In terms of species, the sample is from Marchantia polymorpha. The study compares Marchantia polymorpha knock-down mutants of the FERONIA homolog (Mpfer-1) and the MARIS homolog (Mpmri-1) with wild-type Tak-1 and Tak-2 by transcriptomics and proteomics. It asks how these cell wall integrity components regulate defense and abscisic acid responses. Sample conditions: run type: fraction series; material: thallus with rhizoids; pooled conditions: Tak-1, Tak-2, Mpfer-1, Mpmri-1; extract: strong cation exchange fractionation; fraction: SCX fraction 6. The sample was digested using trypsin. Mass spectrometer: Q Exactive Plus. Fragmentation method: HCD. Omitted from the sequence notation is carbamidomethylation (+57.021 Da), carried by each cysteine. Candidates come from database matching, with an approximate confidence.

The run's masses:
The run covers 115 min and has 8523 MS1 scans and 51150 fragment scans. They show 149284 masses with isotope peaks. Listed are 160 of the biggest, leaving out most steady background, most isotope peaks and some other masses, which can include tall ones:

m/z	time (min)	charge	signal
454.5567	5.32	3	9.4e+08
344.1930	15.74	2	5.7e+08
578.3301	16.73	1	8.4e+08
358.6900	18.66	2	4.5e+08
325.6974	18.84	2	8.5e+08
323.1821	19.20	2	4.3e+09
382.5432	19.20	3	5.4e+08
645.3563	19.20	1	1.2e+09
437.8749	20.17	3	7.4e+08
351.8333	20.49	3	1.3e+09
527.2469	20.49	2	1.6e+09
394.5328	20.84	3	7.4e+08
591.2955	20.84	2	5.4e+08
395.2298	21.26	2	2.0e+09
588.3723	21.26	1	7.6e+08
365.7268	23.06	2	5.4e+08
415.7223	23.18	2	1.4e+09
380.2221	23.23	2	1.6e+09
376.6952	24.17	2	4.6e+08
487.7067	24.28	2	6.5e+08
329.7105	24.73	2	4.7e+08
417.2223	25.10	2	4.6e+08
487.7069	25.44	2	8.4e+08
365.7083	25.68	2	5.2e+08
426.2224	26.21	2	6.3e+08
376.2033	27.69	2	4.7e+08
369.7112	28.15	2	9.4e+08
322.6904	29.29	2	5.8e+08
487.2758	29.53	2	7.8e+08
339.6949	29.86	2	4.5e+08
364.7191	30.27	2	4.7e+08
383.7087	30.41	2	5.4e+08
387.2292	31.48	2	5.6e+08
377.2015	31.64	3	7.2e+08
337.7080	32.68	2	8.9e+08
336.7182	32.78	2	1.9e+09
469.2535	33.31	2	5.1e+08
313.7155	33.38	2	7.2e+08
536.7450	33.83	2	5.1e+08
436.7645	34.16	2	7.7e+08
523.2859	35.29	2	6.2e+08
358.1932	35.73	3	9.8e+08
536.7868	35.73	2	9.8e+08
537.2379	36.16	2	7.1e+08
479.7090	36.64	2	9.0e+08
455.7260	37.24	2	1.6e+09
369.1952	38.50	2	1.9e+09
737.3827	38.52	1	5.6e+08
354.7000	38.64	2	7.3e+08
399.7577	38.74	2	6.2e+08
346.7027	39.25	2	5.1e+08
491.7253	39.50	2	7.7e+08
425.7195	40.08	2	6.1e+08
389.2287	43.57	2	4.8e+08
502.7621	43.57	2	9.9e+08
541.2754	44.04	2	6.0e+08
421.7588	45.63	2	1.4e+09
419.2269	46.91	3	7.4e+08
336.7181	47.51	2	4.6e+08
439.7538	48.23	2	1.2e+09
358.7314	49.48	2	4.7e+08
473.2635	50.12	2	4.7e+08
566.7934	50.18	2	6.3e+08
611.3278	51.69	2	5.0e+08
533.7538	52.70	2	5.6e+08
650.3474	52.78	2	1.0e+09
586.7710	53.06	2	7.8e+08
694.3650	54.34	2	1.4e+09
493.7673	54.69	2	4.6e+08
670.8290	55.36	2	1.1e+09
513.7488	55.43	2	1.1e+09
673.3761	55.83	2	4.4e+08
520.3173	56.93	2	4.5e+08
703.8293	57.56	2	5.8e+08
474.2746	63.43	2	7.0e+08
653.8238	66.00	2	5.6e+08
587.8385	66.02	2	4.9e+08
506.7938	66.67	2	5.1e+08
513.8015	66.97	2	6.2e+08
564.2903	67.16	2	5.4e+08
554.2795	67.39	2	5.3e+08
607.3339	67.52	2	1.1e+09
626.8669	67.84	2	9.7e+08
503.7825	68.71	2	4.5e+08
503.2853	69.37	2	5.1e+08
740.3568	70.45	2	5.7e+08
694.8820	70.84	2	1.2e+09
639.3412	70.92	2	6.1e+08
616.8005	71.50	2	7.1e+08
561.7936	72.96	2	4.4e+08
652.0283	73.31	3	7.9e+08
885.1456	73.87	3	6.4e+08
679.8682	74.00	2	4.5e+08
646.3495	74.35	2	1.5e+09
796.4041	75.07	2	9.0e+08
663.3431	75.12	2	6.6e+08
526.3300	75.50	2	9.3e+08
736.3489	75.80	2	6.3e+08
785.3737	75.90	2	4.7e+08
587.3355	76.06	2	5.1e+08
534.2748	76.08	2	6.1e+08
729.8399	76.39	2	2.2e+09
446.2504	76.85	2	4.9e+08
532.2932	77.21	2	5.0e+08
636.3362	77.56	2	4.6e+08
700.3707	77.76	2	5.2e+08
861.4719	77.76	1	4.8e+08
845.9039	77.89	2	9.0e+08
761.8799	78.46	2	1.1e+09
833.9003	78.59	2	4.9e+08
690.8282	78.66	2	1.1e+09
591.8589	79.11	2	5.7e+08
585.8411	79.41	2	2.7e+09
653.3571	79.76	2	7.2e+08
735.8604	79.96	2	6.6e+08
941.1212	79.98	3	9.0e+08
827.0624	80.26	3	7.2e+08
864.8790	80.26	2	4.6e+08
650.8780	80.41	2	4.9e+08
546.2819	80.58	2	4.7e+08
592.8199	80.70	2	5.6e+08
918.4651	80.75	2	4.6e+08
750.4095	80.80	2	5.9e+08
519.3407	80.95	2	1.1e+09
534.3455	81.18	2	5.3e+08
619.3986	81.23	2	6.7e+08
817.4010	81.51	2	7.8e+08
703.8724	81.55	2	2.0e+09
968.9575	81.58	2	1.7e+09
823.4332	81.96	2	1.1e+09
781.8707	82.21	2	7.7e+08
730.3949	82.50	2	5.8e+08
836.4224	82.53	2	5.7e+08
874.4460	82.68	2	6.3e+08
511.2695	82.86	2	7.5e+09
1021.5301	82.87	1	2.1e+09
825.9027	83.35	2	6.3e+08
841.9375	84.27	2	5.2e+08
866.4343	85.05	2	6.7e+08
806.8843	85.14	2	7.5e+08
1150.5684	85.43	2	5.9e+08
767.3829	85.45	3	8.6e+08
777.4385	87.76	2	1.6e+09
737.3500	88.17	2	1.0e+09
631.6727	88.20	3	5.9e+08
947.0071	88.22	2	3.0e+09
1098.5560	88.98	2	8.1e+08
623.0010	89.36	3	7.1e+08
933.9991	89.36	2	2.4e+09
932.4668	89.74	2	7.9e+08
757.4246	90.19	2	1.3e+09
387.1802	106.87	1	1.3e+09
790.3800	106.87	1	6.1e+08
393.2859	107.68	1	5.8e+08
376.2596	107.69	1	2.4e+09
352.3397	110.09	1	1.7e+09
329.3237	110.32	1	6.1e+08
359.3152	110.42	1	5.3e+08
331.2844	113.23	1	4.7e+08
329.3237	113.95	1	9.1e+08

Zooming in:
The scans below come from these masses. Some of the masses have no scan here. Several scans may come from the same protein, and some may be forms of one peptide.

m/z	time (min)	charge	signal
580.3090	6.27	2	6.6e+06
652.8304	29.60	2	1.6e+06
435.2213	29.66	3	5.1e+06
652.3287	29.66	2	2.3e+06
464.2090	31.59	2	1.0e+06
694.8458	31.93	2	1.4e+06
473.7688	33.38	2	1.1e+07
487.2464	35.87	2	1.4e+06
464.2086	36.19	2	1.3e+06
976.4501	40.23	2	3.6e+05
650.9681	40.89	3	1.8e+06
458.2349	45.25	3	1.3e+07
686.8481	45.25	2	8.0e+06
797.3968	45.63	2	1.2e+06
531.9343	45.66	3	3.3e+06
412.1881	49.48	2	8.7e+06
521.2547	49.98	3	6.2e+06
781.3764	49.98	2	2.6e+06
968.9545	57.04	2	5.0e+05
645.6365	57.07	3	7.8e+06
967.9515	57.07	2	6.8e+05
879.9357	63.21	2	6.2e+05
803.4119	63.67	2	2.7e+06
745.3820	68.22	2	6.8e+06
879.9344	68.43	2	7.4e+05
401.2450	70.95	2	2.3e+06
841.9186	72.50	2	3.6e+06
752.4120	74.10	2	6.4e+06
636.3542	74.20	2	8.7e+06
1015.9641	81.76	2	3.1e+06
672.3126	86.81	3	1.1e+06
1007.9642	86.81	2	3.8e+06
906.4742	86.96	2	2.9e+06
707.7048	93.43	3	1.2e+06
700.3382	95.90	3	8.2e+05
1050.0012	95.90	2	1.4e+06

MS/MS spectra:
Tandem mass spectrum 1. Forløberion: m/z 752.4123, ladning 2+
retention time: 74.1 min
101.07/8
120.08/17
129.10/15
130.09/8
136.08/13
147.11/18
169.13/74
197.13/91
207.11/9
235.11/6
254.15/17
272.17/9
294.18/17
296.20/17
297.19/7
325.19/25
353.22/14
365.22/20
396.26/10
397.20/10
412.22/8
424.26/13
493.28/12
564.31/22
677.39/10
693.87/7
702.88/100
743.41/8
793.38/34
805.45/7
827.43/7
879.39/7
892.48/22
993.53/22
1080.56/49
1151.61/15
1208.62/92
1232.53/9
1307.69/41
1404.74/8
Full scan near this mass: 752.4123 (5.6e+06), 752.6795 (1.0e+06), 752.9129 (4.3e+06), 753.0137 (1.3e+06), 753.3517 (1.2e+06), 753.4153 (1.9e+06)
Interpreted peaks:
- imm. Q, 101.07
- imm. F, 120.08
- y1-H2O, 129.10
- y1-NH3, 130.09
- y1, 147.11
- a2, 169.13
- b2, 197.13
- int. PVG, 254.15
- y2, 294.18
- b3, 296.20
- int. PVGA, 325.19
- b4, 353.22
- y3, 365.22
- a5, 396.26
- int. PVGAS, 412.22
- b5, 424.26
- y4, 493.28
- y5, 564.31
- y6, 677.39
- y14-H2O^2, 693.87
- y14^2, 702.88
- parent-H2O^2, 743.41
- y7, 805.45
- b9, 827.43
- y8, 892.48
- y9, 993.53
- y10, 1080.56
- y11, 1151.61
- y12, 1208.62
- y13, 1307.69
- y14, 1404.74
Top hit: VPVGASTSQIAQAFK
Probability: 99%

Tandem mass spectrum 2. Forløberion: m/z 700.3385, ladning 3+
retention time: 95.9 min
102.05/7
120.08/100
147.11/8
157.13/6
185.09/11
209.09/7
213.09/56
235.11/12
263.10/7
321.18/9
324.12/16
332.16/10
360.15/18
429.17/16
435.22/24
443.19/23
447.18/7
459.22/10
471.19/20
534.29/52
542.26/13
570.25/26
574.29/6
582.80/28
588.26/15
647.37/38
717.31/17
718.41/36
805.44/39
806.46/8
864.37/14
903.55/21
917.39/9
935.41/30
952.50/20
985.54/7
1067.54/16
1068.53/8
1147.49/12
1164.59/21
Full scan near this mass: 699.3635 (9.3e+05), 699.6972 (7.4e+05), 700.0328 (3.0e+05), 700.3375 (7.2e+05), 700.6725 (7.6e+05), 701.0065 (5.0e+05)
Interpreted peaks:
- a1, 102.05
- imm. F, 120.08
- y1, 147.11
- int. PD-CO, 185.09
- b2-H2O, 209.09
- int. PD, 213.09
- int. FS, 235.11
- int. DF, 263.10
- y3, 321.18
- b3-H2O, 324.12
- int. PDF, 360.15
- y4, 435.22
- int. PDFS, 447.18
- int. PDFV, 459.22
- b4-H2O, 471.19
- y5, 534.29
- b5-H2O, 570.25
- y11-NH3^2, 574.29
- y11^2, 582.80
- b5, 588.26
- y6, 647.37
- b6, 717.31
- y7, 718.41
- y8, 805.44
- b7, 864.37
- b8, 935.41
- y9, 952.50
- y10, 1067.54
- b10, 1147.49
- y11, 1164.59
Top hit: EPDFVEFAPDFSAIVNSSK
Probability: 99%

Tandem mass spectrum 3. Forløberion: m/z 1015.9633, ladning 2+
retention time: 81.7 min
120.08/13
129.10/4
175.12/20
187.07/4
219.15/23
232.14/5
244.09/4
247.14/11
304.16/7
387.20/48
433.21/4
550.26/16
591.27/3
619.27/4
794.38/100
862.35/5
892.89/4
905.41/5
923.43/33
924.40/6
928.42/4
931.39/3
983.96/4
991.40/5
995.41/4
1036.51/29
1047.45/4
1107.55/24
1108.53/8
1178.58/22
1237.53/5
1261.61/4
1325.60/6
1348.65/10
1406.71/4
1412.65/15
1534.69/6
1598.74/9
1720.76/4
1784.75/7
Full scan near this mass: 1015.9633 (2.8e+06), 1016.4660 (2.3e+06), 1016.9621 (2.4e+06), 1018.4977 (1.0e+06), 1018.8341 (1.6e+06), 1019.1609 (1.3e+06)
Interpreted peaks:
- imm. F, 120.08
- y1, 175.12
- int. GE, 187.07
- a2, 219.15
- int. GEG, 244.09
- b2, 247.14
- b3, 304.16
- y3, 387.20
- b4, 433.21
- y4, 550.26
- a6, 591.27
- b6, 619.27
- y6, 794.38
- y16^2, 892.89
- y7-H2O, 905.41
- y7, 923.43
- parent-CH4SO^2, 983.96
- b10, 995.41
- y8, 1036.51
- y9, 1107.55
- y10, 1178.58
- b12, 1237.53
- y11-CH4SO, 1261.61
- y11, 1325.60
- y12-CH4SO, 1348.65
- y12, 1412.65
Top hit: FVGEGESM[Oxidation]AALEPFYPDR
Probability: 99%

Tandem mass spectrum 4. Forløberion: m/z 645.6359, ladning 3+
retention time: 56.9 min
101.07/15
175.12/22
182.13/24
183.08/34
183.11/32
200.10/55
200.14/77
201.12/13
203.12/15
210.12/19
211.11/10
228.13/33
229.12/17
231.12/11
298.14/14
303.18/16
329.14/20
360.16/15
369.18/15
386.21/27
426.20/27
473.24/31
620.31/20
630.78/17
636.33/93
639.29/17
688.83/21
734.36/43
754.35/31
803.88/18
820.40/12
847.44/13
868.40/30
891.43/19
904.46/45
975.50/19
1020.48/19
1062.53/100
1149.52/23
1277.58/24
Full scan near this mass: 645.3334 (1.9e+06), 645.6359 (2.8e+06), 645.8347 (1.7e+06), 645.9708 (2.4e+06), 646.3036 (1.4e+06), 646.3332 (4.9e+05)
Interpreted peaks:
- imm. Q, 101.07
- y1, 175.12
- b2-NH3, 183.08
- b2, 200.10
- b3, 329.14
- int. EVM, 360.16
- y10-NH3^2, 630.78
- y10^2, 639.29
- y11^2, 688.83
- y12^2, 754.35
- y13^2, 803.88
- y6, 820.40
- y14^2, 868.40
- y7, 891.43
- y8, 1020.48
- y9, 1149.52
- y10, 1277.58
Top hit: AQEVMVQEEAEEMQKR
Probability: 99%
Another precursor seems to contribute: QVSAGLNFSPNR (2+), giving b2 228.13, y3 386.21, y4 473.24, y5 620.31, y6 734.36, y7 847.44, y8 904.46, y9 975.50, y10 1062.53

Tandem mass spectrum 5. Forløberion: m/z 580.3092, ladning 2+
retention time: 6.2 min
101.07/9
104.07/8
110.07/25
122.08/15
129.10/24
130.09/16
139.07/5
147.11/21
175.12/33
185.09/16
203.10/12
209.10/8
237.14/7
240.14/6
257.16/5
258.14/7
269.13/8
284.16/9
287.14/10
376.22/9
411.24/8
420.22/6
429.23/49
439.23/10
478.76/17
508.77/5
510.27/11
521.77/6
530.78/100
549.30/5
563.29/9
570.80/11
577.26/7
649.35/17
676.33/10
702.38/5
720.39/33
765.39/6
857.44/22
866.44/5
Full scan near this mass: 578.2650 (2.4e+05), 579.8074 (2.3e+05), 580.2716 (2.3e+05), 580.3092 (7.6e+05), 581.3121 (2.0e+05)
Interpreted peaks: no ion series assigned
Top hit: no confident match

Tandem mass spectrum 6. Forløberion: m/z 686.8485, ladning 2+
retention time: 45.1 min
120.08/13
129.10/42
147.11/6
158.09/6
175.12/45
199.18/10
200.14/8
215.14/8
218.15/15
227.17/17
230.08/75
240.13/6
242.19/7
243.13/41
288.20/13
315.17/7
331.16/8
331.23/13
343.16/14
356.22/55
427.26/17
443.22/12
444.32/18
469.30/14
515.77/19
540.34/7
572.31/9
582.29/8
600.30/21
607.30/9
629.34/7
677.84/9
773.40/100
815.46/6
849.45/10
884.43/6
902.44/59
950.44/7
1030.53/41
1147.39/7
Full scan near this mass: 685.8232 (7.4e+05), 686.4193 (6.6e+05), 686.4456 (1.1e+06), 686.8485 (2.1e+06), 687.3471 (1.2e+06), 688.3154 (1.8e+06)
Interpreted peaks:
- y1-NH3, 158.09
- y1, 175.12
- int. EI-CO, 215.14
- b2, 230.08
- int. IK, 242.19
- int. EI, 243.13
- y2, 288.20
- a3, 315.17
- b3, 343.16
- y8^2, 515.77
- y9^2, 572.31
- b5-H2O, 582.29
- b5, 600.30
- y10^2, 629.34
- parent-H2O^2, 677.84
- y6, 773.40
- y7-H2O, 884.43
- y7, 902.44
- y8, 1030.53
Top hit: DNIKEPMQEIR
Probability: 99%

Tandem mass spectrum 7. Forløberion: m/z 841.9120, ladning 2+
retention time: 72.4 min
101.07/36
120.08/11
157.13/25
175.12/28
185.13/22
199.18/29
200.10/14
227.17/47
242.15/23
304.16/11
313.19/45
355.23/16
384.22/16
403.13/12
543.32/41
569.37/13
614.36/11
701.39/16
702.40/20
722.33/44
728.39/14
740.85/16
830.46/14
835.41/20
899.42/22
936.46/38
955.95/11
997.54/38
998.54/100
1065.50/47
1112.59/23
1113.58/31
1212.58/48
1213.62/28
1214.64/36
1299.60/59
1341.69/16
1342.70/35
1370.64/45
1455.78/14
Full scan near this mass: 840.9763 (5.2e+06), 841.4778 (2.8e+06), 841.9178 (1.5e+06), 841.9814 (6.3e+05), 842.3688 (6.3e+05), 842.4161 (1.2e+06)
Interpreted peaks:
- imm. Q, 101.07
- imm. F, 120.08
- a2, 157.13
- y1, 175.12
- b2, 185.13
- int. QA, 200.10
- int. LQ, 242.15
- y2, 304.16
- b3, 313.19
- b4, 384.22
- y6, 722.33
- y13-H2O^2, 740.85
- y7, 835.41
- y8, 936.46
- y9, 1065.50
- y10, 1212.58
- y11, 1299.60
- y12, 1370.64
Top hit: ALQASFETLSTTEER
Probability: 99%
Another precursor seems to contribute: LLIGATNPAQSAPGTIR (2+), giving b2 227.17, y5 543.32, y6 614.36, y7 701.39, y10 997.54

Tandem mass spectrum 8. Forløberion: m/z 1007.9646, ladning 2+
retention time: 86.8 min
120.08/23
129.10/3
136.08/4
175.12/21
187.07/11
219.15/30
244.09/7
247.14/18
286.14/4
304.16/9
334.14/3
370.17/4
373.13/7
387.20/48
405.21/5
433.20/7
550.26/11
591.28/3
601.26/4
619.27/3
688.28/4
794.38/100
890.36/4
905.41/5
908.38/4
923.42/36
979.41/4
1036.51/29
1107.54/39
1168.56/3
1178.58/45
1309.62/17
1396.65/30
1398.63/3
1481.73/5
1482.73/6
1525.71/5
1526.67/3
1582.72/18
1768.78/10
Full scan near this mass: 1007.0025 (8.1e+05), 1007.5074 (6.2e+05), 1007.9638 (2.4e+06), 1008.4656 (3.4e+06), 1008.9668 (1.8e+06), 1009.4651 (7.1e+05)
Relative to scan 3, the neutral mass is about 16.00 Da lighter. Recurring here: scan 3's y1, y3, y4, y6, y7, y8, y9 and y10. Shifted by that mass: that scan's b10 to 979.41, y11 to 1309.62, y12 to 1396.65.
Interpreted peaks:
- imm. F, 120.08
- imm. Y, 136.08
- y1, 175.12
- int. GE, 187.07
- a2, 219.15
- int. GEG, 244.09
- b2, 247.14
- int. VGE, 286.14
- b3, 304.16
- y3-NH3, 370.17
- int. GEGE, 373.13
- y3, 387.20
- a4, 405.21
- b4, 433.20
- y4, 550.26
- a6, 591.28
- b6-H2O, 601.26
- b6, 619.27
- y6, 794.38
- b9-H2O, 890.36
- y7-H2O, 905.41
- b9, 908.38
- y7, 923.42
- b10, 979.41
- y8, 1036.51
- y9, 1107.54
- y10, 1178.58
- y11, 1309.62
- y12, 1396.65
- y14, 1582.72
- y16, 1768.78
Top hit: FVGEGESMAALEPFYPDR
Probability: 99%

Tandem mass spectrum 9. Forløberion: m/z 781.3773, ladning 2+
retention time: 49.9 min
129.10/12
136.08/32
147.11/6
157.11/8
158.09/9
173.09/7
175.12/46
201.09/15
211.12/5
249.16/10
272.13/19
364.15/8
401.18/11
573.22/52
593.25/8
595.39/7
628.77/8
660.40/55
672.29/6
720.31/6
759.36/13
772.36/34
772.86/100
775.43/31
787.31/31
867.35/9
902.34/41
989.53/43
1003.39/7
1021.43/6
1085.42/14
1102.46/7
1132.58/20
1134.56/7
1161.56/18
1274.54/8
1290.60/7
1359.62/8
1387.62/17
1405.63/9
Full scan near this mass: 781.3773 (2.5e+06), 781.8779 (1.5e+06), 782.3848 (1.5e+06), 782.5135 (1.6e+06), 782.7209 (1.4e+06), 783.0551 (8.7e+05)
Interpreted peaks:
- y1-H2O, 157.11
- y1-NH3, 158.09
- int. TA, 173.09
- y1, 175.12
- b2, 272.13
- b3, 401.18
- b5, 573.22
- b11-H2O^2, 593.25
- b12-H2O^2, 628.77
- y6, 660.40
- b6, 672.29
- parent-H2O^2, 772.36
- parent-NH3^2, 772.86
- y7, 775.43
- b7, 787.31
- b8, 902.34
- y9, 989.53
- b9, 1003.39
- b10, 1102.46
- y11, 1161.56
- b12, 1274.54
- y12, 1290.60
- b13, 1387.62
- y13, 1405.63
Top hit: RDEGDVDDTVTALR
Probability: 99%

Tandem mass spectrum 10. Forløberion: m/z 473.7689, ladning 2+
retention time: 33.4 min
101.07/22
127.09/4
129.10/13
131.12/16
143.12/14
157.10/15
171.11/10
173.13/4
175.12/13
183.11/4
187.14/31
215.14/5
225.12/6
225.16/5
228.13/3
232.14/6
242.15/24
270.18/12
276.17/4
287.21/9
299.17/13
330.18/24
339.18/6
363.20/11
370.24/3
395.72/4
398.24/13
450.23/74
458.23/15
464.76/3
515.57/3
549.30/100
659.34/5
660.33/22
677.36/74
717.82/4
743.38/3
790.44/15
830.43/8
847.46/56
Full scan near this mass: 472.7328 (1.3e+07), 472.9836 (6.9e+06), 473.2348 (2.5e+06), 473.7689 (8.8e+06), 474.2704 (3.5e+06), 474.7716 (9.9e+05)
Interpreted peaks:
- imm. Q, 101.07
- a2, 129.10
- int. GL-CO, 143.12
- b2, 157.10
- int. GL, 171.11
- y1, 175.12
- int. QV, 228.13
- int. LQ, 242.15
- b3, 270.18
- y2, 276.17
- int. GLQ, 299.17
- y6-H2O^2, 330.18
- y6^2, 339.18
- y3, 363.20
- a4, 370.24
- y7^2, 395.72
- b4, 398.24
- y4, 450.23
- parent-H2O^2, 464.76
- y5, 549.30
- y6-H2O, 659.34
- y6-NH3, 660.33
- y6, 677.36
- y7, 790.44
- y8-NH3, 830.43
- y8, 847.46
Top hit: VGLQVSSTR
Probability: 99%

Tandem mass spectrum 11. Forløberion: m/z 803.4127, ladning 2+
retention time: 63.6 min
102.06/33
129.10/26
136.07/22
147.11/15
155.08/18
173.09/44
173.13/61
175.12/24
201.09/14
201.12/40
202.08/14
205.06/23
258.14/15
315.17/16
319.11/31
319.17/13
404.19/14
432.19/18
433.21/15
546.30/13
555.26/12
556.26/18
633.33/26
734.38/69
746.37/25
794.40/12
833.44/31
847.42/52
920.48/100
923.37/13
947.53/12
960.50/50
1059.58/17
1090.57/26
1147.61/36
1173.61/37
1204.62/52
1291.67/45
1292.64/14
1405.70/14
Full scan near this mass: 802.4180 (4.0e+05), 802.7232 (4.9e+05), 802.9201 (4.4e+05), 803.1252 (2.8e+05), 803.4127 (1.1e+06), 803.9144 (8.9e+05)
Interpreted peaks:
- a2, 173.13
- y1, 175.12
- b2, 201.12
- int. NS, 202.08
- int. GLS, 258.14
- b3, 315.17
- y3, 319.17
- y4, 433.21
- y5, 546.30
- b7-H2O, 555.26
- y6, 633.33
- y7, 734.38
- parent-H2O^2, 794.40
- y8, 833.44
- y9, 920.48
- y11, 1090.57
- y12, 1147.61
- b13, 1173.61
- y13, 1204.62
- y14, 1291.67
- y15, 1405.70
Top hit: SLNSGGGLSVTSLNGSR
Probability: 99%

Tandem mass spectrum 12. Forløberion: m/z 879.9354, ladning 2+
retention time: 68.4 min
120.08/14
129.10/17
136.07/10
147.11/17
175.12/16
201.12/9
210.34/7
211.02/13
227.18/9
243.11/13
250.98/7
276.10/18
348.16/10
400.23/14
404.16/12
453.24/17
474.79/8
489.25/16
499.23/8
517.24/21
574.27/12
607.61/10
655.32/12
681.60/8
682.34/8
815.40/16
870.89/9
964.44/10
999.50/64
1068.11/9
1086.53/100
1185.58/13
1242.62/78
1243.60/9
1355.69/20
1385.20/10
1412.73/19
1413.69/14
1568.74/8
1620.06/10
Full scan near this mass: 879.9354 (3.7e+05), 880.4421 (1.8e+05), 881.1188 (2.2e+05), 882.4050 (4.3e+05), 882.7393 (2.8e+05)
Interpreted peaks:
- y1, 175.12
- b3, 276.10
- y4, 400.23
- b5, 404.16
- b6-CH4SO, 453.24
- a6, 489.25
- b6-H2O, 499.23
- b6, 517.24
- b7, 574.27
- b8-H2O, 655.32
- y8, 815.40
- y10, 999.50
- y11, 1086.53
- y12, 1185.58
- y13, 1242.62
- y14, 1355.69
- y15, 1412.73
Top hit: GAM[Oxidation]AGLGVSPSQMGVAGPR
Probability: 99%

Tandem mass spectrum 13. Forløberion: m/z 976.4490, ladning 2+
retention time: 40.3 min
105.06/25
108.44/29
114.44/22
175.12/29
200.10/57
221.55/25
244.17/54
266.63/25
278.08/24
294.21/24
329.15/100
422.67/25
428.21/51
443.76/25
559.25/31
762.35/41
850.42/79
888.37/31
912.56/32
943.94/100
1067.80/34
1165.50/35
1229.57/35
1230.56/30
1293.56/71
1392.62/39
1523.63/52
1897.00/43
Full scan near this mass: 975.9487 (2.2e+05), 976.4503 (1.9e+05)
Interpreted peaks:
- y1, 175.12
- b2, 200.10
- b3, 329.15
- b4, 428.21
- b5, 559.25
- y12^2, 762.35
- parent-CH4SO^2, 943.94
- y9, 1165.50
- y10-CH4SO, 1229.57
- y10, 1293.56
- y11, 1392.62
Top hit: AQEVMVQEEAEEM[Oxidation]QKR isolated at M+1
Probability: 90%

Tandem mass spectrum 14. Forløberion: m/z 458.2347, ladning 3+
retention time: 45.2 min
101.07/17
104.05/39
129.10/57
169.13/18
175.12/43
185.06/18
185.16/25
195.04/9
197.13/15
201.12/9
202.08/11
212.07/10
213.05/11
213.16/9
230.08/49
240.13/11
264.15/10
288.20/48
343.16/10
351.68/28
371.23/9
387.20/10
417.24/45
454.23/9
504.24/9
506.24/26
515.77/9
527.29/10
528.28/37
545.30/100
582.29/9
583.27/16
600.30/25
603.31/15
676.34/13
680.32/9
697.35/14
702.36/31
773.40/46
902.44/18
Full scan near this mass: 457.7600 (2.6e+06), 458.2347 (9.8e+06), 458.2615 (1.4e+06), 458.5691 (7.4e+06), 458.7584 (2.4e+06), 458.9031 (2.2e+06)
The same neutral mass as scan 6, in a different charge state and at about the same time. Recurring here: scan 6's b2, b3, b5, y1, y2, y6, y7 and y8^2.
Interpreted peaks:
- imm. Q, 101.07
- imm. M, 104.05
- y1, 175.12
- a2, 202.08
- b2-H2O, 212.07
- b2-NH3, 213.05
- b2, 230.08
- y4-H2O^2, 264.15
- y2, 288.20
- b3, 343.16
- int. IKE, 371.23
- y6^2, 387.20
- y3, 417.24
- b4-NH3, 454.23
- y8^2, 515.77
- y4-H2O, 527.29
- y4-NH3, 528.28
- y4, 545.30
- b5-H2O, 582.29
- b5-NH3, 583.27
- b5, 600.30
- y5, 676.34
- b6, 697.35
- y6, 773.40
- y7, 902.44
Top hit: DNIKEPMQEIR
Probability: 99%

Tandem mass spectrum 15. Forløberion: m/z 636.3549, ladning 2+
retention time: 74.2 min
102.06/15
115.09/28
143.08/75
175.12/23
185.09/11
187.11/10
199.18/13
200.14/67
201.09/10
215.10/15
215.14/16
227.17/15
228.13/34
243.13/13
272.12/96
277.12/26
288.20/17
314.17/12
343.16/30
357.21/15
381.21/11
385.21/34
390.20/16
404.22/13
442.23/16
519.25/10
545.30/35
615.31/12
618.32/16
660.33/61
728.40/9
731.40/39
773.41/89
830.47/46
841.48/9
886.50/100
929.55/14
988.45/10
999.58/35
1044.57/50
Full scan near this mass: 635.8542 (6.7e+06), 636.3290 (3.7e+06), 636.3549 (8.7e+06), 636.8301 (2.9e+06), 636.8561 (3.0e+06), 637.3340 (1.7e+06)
Interpreted peaks:
- y1, 175.12
- a2, 200.14
- b2, 228.13
- int. DVV, 314.17
- b3, 343.16
- y4, 404.22
- b4, 442.23
- y5, 519.25
- y6, 618.32
- y7, 731.40
- y8, 830.47
- y9, 929.55
- y10, 1044.57
Top hit: NIDVVIVDTAGR
Probability: 90%
Another precursor seems to contribute: AAEILLDQEIR (2+), giving b2 143.08, b3 272.12, y2 288.20, b4 385.21, y4 545.30, y5 660.33, y6 773.41, y7 886.50, y8 999.58

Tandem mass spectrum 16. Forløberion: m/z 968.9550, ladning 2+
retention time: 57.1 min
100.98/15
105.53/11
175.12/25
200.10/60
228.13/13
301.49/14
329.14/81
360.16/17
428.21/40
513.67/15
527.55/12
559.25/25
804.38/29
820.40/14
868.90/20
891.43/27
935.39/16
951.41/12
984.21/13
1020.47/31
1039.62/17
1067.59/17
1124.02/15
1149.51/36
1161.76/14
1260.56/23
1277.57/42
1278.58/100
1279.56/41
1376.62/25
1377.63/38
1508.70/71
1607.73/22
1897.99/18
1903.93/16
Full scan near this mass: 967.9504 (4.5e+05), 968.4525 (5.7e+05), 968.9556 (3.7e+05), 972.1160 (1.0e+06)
Interpreted peaks:
- y1, 175.12
- b2, 200.10
- b3, 329.14
- int. EVM, 360.16
- b4, 428.21
- b5, 559.25
- y13^2, 804.38
- y6, 820.40
- y14^2, 868.90
- y7, 891.43
- y8, 1020.47
- y9, 1149.51
- y10-H2O, 1260.56
- y10, 1278.58
- y11, 1377.63
- y12, 1508.70
- y13, 1607.73
Top hit: AQEVMVQ[Deamidated]EEAEEMQKR isolated at M+1
Probability: 70%
Could also be: AQEVMVQEEAEEMQKR isolated at M+2 [20%]
Deamidation and a 13C precursor both add about 1 Da.

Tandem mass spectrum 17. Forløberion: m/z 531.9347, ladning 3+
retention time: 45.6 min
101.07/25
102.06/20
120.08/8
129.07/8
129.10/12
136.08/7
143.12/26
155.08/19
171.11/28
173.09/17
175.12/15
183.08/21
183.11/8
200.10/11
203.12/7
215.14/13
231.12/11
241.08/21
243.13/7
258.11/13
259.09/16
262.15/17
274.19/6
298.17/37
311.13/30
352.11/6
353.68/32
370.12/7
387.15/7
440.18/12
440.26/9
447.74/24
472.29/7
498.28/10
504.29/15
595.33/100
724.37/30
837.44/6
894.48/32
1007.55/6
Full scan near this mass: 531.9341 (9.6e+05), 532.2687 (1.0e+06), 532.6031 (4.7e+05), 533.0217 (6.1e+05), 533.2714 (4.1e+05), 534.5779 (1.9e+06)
Interpreted peaks:
- imm. Q, 101.07
- a1, 102.06
- int. IG-CO, 143.12
- int. IG, 171.11
- a2, 173.09
- y1, 175.12
- b2-H2O, 183.08
- int. AQ, 200.10
- int. EI-CO, 215.14
- int. EE-H2O, 241.08
- int. EI, 243.13
- int. QE, 258.11
- int. EE, 259.09
- y2, 274.19
- y5^2, 298.17
- b3-H2O, 311.13
- y6-H2O^2, 353.68
- int. QEE, 387.15
- b4-H2O, 440.18
- y8^2, 447.74
- y4, 498.28
- y9^2, 504.29
- y5, 595.33
- y6, 724.37
- y8, 894.48
- y9, 1007.55
Top hit: EAQEEIGLEPSHVR
Probability: 99%

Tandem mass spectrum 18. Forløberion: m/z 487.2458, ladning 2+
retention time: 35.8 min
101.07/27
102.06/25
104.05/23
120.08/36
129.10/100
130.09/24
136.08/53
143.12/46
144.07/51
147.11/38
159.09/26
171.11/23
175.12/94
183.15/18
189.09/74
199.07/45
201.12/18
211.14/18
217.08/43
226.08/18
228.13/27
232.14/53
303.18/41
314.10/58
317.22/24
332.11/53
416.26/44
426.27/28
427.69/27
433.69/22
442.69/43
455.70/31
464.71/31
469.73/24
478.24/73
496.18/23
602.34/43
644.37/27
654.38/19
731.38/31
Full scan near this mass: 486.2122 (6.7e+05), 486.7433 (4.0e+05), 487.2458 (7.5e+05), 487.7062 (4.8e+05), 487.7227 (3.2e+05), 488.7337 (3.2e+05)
Interpreted peaks:
- a1, 101.07
- imm. E, 102.06
- imm. W, 159.09
- y1, 175.12
- b2-NH3, 226.08
- y2, 303.18
- y3, 416.26
- parent-H2O^2, 478.24
- y4, 602.34
- y5, 731.38
Top hit: QNEWIQR
Probability: 90%

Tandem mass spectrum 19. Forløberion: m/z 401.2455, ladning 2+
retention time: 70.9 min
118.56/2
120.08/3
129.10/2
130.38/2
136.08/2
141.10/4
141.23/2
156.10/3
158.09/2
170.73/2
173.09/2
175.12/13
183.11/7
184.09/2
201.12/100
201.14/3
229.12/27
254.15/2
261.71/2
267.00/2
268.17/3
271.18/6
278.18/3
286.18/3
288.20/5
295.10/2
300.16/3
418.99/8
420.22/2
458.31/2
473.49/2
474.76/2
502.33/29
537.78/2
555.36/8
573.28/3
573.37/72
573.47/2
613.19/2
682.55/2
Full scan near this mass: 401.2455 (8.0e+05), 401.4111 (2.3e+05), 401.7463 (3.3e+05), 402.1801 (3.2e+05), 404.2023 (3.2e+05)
Interpreted peaks:
- y1-NH3, 158.09
- int. AT, 173.09
- y1, 175.12
- a2, 201.12
- b2, 229.12
- int. LAT-H2O, 268.17
- y2-NH3, 271.18
- y5-H2O^2, 278.18
- int. LAT, 286.18
- y2, 288.20
- b3, 300.16
- y4, 502.33
- y5-H2O, 555.36
- y5, 573.37
Top hit: DLATLIR
Probability: 85%

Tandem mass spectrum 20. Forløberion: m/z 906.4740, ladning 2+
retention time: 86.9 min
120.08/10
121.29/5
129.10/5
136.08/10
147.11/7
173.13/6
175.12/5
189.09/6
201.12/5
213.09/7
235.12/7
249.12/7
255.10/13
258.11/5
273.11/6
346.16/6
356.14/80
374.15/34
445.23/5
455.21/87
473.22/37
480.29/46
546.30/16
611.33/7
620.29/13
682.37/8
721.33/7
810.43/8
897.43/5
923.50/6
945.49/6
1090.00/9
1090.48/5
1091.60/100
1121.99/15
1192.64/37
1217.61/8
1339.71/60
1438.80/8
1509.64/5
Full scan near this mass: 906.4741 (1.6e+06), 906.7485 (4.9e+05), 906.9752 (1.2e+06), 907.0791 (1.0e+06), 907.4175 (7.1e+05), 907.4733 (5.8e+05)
Interpreted peaks:
- imm. F, 120.08
- y1-H2O, 129.10
- y1, 147.11
- int. TV-CO, 173.13
- int. TV, 201.12
- int. PH, 235.12
- int. FT, 249.12
- b2-H2O, 255.10
- b2, 273.11
- a3, 346.16
- b3-H2O, 356.14
- b3, 374.15
- a4, 445.23
- b4-H2O, 455.21
- b4, 473.22
- y4, 480.29
- y10^2, 546.30
- y5, 611.33
- b5, 620.29
- y6, 682.37
- b6, 721.33
- y7, 810.43
- y8, 923.50
- y10, 1091.60
- y11, 1192.64
- y12, 1339.71
Top hit: [Acetyl]-TETVFTPALQAMPHVK
Probability: 99%

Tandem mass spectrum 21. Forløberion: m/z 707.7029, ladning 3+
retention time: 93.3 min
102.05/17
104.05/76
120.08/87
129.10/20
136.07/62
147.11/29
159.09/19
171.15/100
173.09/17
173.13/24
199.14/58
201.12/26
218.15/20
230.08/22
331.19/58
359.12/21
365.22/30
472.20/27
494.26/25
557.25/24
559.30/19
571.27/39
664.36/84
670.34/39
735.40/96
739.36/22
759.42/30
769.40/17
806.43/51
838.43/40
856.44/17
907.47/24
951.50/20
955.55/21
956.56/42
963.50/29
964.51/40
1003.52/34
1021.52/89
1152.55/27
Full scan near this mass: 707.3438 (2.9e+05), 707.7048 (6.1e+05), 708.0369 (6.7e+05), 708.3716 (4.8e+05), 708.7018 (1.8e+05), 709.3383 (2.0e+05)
Interpreted peaks:
- imm. E, 102.05
- imm. M, 104.05
- imm. F, 120.08
- y1-H2O, 129.10
- y1, 147.11
- a2, 171.15
- int. TA, 173.09
- b2, 199.14
- y2-NH3, 201.12
- y2, 218.15
- int. ND, 230.08
- int. NDE, 359.12
- y3, 365.22
- int. NDEL, 472.20
- y4, 494.26
- b5, 557.25
- y6, 664.36
- b6, 670.34
- y7, 735.40
- b7, 769.40
- y8, 806.43
- b8-H2O, 838.43
- b8, 856.44
- y9, 907.47
- b9-H2O, 951.50
- y10, 964.51
- y11-H2O, 1003.52
- y11, 1021.52
- y12, 1152.55
Top hit: VVNDELVSLMGGTAAGIEFAK
Probability: 99%

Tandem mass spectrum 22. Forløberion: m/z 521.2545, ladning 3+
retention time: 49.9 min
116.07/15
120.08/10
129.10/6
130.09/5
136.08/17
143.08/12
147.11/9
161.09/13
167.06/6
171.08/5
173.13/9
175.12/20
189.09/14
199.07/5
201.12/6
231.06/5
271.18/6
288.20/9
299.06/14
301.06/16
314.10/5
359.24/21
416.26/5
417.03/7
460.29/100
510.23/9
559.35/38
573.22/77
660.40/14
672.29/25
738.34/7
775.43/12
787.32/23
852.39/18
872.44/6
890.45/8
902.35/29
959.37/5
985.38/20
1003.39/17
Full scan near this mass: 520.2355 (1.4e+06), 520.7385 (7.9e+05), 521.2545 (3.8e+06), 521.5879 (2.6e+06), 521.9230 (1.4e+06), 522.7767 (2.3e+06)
Same neutral mass as scan 9, at another charge and at about the same time. Shared peaks include scan 9's b5, b6, b7, b8, b9, y1, y6 and y7.
Interpreted peaks:
- int. TV-CO, 173.13
- y1, 175.12
- int. TV, 201.12
- int. DD, 231.06
- y2-NH3, 271.18
- y2, 288.20
- y3, 359.24
- y4, 460.29
- y5, 559.35
- b5, 573.22
- y6, 660.40
- b6, 672.29
- y7, 775.43
- b7, 787.32
- y8-H2O, 872.44
- y8, 890.45
- b8, 902.35
- b9-H2O, 985.38
- b9, 1003.39
Top hit: RDEGDVDDTVTALR
Probability: 99%

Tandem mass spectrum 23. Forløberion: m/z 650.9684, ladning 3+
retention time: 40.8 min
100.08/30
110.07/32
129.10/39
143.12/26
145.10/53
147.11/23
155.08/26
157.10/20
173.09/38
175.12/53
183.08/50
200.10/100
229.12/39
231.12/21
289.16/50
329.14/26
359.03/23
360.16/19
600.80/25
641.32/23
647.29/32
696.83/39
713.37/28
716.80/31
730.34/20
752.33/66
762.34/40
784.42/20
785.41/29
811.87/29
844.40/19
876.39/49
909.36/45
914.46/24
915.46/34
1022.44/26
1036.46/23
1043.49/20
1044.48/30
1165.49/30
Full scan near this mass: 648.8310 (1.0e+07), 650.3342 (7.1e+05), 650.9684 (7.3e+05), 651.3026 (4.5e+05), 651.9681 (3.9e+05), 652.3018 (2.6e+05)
Compared with scan 4, this peptide measures about 16.00 Da heavier. Recurring here: that scan's b2, b3 and y1. Shifted by that mass, divided by the ion's charge: that scan's y8 to 1036.46, y9 to 1165.49, y10^2 to 647.29, y11^2 to 696.83, y12^2 to 762.34.
Interpreted peaks:
- y1, 175.12
- b2-NH3, 183.08
- b2, 200.10
- b3, 329.14
- y10^2, 647.29
- y11^2, 696.83
- y12-CH4SO^2, 730.34
- y12^2, 762.34
- y13^2, 811.87
- y14^2, 876.39
- y8, 1036.46
- b9, 1044.48
- y9, 1165.49
Top hit: AQEVMVQEEAEEM[Oxidation]QKR
Probability: 99%

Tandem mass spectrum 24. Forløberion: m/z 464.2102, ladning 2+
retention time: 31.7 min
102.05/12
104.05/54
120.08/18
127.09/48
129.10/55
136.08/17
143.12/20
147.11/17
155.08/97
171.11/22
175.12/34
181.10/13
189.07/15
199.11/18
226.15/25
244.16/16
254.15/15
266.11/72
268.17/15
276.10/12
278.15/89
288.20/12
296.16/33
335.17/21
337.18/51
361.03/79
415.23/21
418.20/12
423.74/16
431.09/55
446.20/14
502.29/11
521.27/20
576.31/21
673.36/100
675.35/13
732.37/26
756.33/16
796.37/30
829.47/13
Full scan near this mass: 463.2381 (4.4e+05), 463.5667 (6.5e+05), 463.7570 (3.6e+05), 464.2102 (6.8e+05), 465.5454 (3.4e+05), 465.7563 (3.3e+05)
Interpreted peaks:
- imm. M, 104.05
- y1-H2O, 129.10
- y1, 147.11
- b2, 189.07
- b3, 276.10
- y5, 521.27
- y7-CH4SO, 675.35
- y8-CH4SO, 732.37
- y8, 796.37
Top hit: MGSMGGLM[Oxidation]K
Probability: 75%
Could also be: MGSM[Oxidation]GGLMK [10%]
Positional isomers that this scan does not fully resolve.

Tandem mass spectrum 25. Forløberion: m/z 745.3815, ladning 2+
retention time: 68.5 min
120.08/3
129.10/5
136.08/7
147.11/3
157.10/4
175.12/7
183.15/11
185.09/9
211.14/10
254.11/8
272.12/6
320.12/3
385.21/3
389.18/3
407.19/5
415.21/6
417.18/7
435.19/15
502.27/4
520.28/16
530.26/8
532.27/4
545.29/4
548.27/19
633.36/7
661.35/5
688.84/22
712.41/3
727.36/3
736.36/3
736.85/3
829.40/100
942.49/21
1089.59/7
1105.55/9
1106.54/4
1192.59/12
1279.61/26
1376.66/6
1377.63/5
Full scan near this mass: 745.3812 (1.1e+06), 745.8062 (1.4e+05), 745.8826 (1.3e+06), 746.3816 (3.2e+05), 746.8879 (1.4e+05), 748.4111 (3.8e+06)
Interpreted peaks:
- imm. Y, 136.08
- int. PS-CO, 157.10
- y1, 175.12
- a2, 183.15
- int. PS, 185.09
- b2, 211.14
- int. PSS-H2O, 254.11
- int. PSS, 272.12
- b4, 385.21
- y7^2, 415.21
- int. PSSY, 435.19
- a5, 520.28
- b5-H2O, 530.26
- y4, 532.27
- b5, 548.27
- a6, 633.36
- b6, 661.35
- y12^2, 688.84
- y7, 829.40
- y8, 942.49
- y9, 1105.55
- y10, 1192.59
- y11, 1279.61
- y12, 1376.66
Top hit: IPSSYLPAEEVER
Probability: 99%

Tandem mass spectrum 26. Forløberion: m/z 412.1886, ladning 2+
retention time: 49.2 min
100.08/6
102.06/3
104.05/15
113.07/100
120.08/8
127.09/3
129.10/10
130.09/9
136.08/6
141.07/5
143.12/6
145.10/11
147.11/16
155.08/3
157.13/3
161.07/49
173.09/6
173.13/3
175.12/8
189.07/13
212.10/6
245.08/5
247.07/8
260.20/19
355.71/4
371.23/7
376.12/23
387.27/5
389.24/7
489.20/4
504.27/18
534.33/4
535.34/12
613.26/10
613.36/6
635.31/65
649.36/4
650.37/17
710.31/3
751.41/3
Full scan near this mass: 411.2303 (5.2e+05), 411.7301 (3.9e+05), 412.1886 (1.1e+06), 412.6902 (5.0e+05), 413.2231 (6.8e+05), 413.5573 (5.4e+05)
Interpreted peaks:
- imm. E, 102.06
- imm. M, 104.05
- y1-H2O, 129.10
- y1-NH3, 130.09
- y1, 147.11
- a2, 161.07
- b2, 189.07
- int. DE, 245.08
- int. MD, 247.07
- y2, 260.20
- y3-H2O, 371.23
- int. MDE, 376.12
- y3, 389.24
- int. MDEL, 489.20
- y4, 504.27
- y5, 635.31
Top hit: GMMDELK
Probability: 99%

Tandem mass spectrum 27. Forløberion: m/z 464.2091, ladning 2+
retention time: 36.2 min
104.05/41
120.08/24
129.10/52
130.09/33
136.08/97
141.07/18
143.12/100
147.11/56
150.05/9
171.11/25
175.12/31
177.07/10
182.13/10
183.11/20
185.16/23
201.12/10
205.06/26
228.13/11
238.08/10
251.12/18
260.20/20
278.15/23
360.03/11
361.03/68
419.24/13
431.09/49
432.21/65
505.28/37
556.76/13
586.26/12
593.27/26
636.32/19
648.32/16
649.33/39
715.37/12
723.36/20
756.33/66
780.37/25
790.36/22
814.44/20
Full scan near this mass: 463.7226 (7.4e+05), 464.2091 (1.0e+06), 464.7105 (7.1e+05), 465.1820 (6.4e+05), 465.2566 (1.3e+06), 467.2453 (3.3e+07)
Interpreted peaks:
- imm. M, 104.05
- y1-H2O, 129.10
- y1-NH3, 130.09
- b2-CH4SO, 141.07
- y1, 147.11
- a2, 177.07
- b2, 205.06
- int. GGL, 228.13
- y2, 278.15
- parent-CH4SO^2, 432.21
- y5, 505.28
- b7-CH4SO, 586.26
- y6, 636.32
- y7, 723.36
- y8, 780.37
Top hit: M[Oxidation]GSMGGLMK
Probability: 99%

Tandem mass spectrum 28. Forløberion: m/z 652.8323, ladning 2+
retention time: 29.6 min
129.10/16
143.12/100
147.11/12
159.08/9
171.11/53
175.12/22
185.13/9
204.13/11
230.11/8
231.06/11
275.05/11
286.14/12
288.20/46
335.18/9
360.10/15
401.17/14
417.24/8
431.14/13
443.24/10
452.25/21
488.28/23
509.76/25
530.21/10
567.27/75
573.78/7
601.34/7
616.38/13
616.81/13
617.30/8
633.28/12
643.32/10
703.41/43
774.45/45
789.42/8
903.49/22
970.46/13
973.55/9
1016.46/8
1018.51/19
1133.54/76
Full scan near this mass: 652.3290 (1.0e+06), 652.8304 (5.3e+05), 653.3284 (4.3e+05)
Interpreted peaks:
- a2, 143.12
- int. AS, 159.08
- b2, 171.11
- y1, 175.12
- int. DD, 231.06
- b3, 286.14
- y2, 288.20
- int. DDE, 360.10
- b4, 401.17
- y3, 417.24
- int. DDEA, 431.14
- y8-H2O^2, 443.24
- y8^2, 452.25
- y4, 488.28
- y9^2, 509.76
- b5, 530.21
- y10^2, 567.27
- y5, 616.38
- y11^2, 616.81
- parent-H2O^2, 643.32
- y6, 703.41
- y7, 774.45
- y8, 903.49
- b10, 1016.46
- y9, 1018.51
- y10, 1133.54
Top hit: AVDDEASKAELR isolated at M+1
Probability: 99%

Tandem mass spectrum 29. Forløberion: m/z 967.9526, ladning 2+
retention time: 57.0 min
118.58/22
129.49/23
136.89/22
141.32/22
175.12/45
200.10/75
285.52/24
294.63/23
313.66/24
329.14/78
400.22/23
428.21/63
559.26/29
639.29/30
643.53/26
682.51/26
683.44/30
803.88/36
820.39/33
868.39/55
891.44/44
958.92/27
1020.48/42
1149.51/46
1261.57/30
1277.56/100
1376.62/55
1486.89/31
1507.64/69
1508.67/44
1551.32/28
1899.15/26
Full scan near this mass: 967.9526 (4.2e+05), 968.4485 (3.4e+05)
Same neutral mass as scan 4, at another charge and at about the same time. Recurring here: scan 4's y6, y7, y8, y9, y10, y10^2, y13^2 and y14^2.
Interpreted peaks:
- y1, 175.12
- b2, 200.10
- b3, 329.14
- a4, 400.22
- b4, 428.21
- b5, 559.26
- y10^2, 639.29
- y13^2, 803.88
- y6, 820.39
- y14^2, 868.39
- y7, 891.44
- y8, 1020.48
- y9, 1149.51
- y10, 1277.56
- y11, 1376.62
Top hit: AQEVMVQEEAEEMQKR
Probability: 99%

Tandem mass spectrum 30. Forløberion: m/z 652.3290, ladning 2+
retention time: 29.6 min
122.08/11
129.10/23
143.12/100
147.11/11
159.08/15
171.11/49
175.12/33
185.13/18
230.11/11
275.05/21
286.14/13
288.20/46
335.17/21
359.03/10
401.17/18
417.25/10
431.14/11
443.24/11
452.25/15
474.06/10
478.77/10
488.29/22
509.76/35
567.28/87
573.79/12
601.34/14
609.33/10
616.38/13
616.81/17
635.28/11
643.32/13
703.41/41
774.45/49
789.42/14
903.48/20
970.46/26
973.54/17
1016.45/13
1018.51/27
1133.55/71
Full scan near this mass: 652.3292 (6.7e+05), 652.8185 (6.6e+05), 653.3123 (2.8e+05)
Interpreted peaks:
- a2, 143.12
- int. AS, 159.08
- b2, 171.11
- y1, 175.12
- b3, 286.14
- y2, 288.20
- b4, 401.17
- y3, 417.25
- int. DDEA, 431.14
- y8-H2O^2, 443.24
- y8^2, 452.25
- y4, 488.29
- y9^2, 509.76
- y10^2, 567.28
- y5, 616.38
- y11^2, 616.81
- parent-H2O^2, 643.32
- y6, 703.41
- y7, 774.45
- y8, 903.48
- b10, 1016.45
- y9, 1018.51
- y10, 1133.55
Top hit: AVDDEASKAELR
Probability: 99%

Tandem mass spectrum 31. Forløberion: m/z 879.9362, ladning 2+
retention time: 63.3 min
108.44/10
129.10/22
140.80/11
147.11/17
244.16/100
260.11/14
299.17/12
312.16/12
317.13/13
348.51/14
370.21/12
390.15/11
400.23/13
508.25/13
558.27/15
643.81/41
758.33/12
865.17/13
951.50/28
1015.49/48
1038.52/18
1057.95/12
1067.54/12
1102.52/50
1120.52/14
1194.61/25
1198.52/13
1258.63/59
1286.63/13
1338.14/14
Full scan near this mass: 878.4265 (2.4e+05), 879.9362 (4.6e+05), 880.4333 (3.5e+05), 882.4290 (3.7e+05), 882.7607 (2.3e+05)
Interpreted peaks:
- b3, 260.11
- y3-NH3, 312.16
- y4, 400.23
- y10^2, 508.25
- b7, 558.27
- y10, 1015.49
- b12-H2O, 1038.52
- y11, 1102.52
- y13, 1258.63
Top hit: GAMAGLGVSPSQM[Oxidation]GVAGPR
Probability: 90%

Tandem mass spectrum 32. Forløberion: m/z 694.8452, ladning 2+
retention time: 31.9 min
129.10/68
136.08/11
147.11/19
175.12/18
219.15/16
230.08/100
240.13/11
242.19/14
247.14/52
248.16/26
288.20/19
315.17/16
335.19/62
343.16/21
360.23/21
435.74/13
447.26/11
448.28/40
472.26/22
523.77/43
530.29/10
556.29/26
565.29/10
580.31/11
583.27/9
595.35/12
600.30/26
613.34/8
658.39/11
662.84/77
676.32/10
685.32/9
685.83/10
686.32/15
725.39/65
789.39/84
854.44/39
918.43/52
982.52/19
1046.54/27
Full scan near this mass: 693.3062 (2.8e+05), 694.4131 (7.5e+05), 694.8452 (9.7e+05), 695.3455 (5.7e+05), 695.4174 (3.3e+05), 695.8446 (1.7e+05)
Relative to scan 6, this peptide measures about 15.99 Da heavier. Recurring here: scan 6's b2, b3, b5, y1 and y2. Shifted by that mass, divided by the ion's charge: that scan's y6 to 789.39, y7 to 918.43, y8^2 to 523.77, y9^2 to 580.31.
Interpreted peaks:
- y1, 175.12
- b2, 230.08
- y2, 288.20
- a3, 315.17
- b3, 343.16
- y8^2, 523.77
- y9^2, 580.31
- b5-NH3, 583.27
- b5, 600.30
- parent-CH4SO^2, 662.84
- y6-CH4SO, 725.39
- y6, 789.39
- y7-CH4SO, 854.44
- y7, 918.43
- y8-CH4SO, 982.52
Top hit: DNIKEPM[Oxidation]QEIR
Probability: 99%

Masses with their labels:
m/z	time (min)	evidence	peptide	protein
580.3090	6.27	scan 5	unknown	-
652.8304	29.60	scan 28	AVDDEASKAELR isolated at M+1	J domain-containing protein (A0A176WD66)
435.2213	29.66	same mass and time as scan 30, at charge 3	AVDDEASKAELR	J domain-containing protein (A0A176WD66)
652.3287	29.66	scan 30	AVDDEASKAELR	J domain-containing protein (A0A176WD66)
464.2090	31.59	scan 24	MGSMGGLM[Oxidation]K (site uncertain)	signal-recognition-particle GTPase (A0A176VSE4)
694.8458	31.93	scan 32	DNIKEPM[Oxidation]QEIR	signal-recognition-particle GTPase (A0A176VSE4)
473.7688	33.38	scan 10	VGLQVSSTR	signal-recognition-particle GTPase (A0A176VSE4)
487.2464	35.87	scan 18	QNEWIQR	Uncharacterized protein (A0A176W4A7)
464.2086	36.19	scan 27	M[Oxidation]GSMGGLMK	signal-recognition-particle GTPase (A0A176VSE4)
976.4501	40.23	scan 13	AQEVMVQEEAEEM[Oxidation]QKR isolated at M+1	signal-recognition-particle GTPase (A0A176VSE4)
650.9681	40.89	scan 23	AQEVMVQEEAEEM[Oxidation]QKR	signal-recognition-particle GTPase (A0A176VSE4)
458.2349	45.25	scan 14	DNIKEPMQEIR	signal-recognition-particle GTPase (A0A176VSE4)
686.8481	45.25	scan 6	DNIKEPMQEIR	signal-recognition-particle GTPase (A0A176VSE4)
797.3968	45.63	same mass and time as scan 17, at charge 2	EAQEEIGLEPSHVR	Nudix hydrolase domain-containing protein (A0A176WB02)
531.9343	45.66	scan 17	EAQEEIGLEPSHVR	Nudix hydrolase domain-containing protein (A0A176WB02)
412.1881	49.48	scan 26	GMMDELK	signal-recognition-particle GTPase (A0A176VSE4)
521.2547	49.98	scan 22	RDEGDVDDTVTALR	Nudix hydrolase domain-containing protein (A0A176WB02)
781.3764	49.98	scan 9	RDEGDVDDTVTALR	Nudix hydrolase domain-containing protein (A0A176WB02)
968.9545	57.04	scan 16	AQEVMVQ[Deamidated]EEAEEMQKR isolated at M+1 (uncertain)	signal-recognition-particle GTPase (A0A176VSE4)
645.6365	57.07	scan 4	AQEVMVQEEAEEMQKR	signal-recognition-particle GTPase (A0A176VSE4)
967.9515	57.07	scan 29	AQEVMVQEEAEEMQKR	signal-recognition-particle GTPase (A0A176VSE4)
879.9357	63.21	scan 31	GAMAGLGVSPSQM[Oxidation]GVAGPR	NOT2/NOT3/NOT5 C-terminal domain-containing protein (A0AAF6ASJ6)
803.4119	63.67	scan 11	SLNSGGGLSVTSLNGSR	NOT2/NOT3/NOT5 C-terminal domain-containing protein (A0AAF6ASJ6)
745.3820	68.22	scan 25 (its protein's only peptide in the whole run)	IPSSYLPAEEVER	DUF7755 domain-containing protein (A0A176VX93) (rests on one peptide)
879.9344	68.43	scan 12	GAM[Oxidation]AGLGVSPSQMGVAGPR	NOT2/NOT3/NOT5 C-terminal domain-containing protein (A0AAF6ASJ6)
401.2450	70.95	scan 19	DLATLIR	Uncharacterized protein (A0A176W4A7)
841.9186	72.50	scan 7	ALQASFETLSTTEER	J domain-containing protein (A0A176WD66)
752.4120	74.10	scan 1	VPVGASTSQIAQAFK	J domain-containing protein (A0A176WD66)
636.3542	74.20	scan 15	NIDVVIVDTAGR	signal-recognition-particle GTPase (A0A176VSE4)
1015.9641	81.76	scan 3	FVGEGESM[Oxidation]AALEPFYPDR	signal-recognition-particle GTPase (A0A176VSE4)
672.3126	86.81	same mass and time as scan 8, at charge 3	FVGEGESMAALEPFYPDR	signal-recognition-particle GTPase (A0A176VSE4)
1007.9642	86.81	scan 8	FVGEGESMAALEPFYPDR	signal-recognition-particle GTPase (A0A176VSE4)
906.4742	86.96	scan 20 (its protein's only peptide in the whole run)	[Acetyl]-TETVFTPALQAMPHVK	Glycolipid transfer protein domain-containing protein (A0A176VIX2) (rests on one peptide)
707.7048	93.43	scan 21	VVNDELVSLMGGTAAGIEFAK	signal-recognition-particle GTPase (A0A176VSE4)
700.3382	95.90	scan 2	EPDFVEFAPDFSAIVNSSK	Nudix hydrolase domain-containing protein (A0A176WB02)
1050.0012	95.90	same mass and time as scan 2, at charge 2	EPDFVEFAPDFSAIVNSSK	Nudix hydrolase domain-containing protein (A0A176WB02)

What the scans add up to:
- Scans 1, 7, 28 and 30: 3 peptides of J domain-containing protein (AXG93_1474s1020, A0A176WD66). These scans cover residues 83-97 and 108-134 of its 211 residues.
- Scans 2, 9, 17 and 22: 3 peptides of Nudix hydrolase domain-containing protein (AXG93_3102s1020, A0A176WB02). These scans cover residues 121-148 and 252-270 of its 290 residues.
- Scans 3, 4, 6, 8, 10, 13, 14, 15, 16, 21, 23, 24, 26, 27, 29 and 32: 8 peptides of signal-recognition-particle GTPase (AXG93_620s1190, A0A176VSE4). These scans cover residues 241-251, 293-313, 398-409, 415-421, 487-504, 522-537, 558-566 and 681-689 of its 698 residues.
- Scans 11, 12 and 31: 2 peptides of NOT2/NOT3/NOT5 C-terminal domain-containing protein (Mp_1g21150, A0AAF6ASJ6). These scans cover residues 164-182 and 207-223 of its 723 residues.
- Scans 18 and 19: 2 peptides of Uncharacterized protein (AXG93_59s1300, A0A176W4A7). These scans cover residues 113-119 and 212-218 of its 218 residues.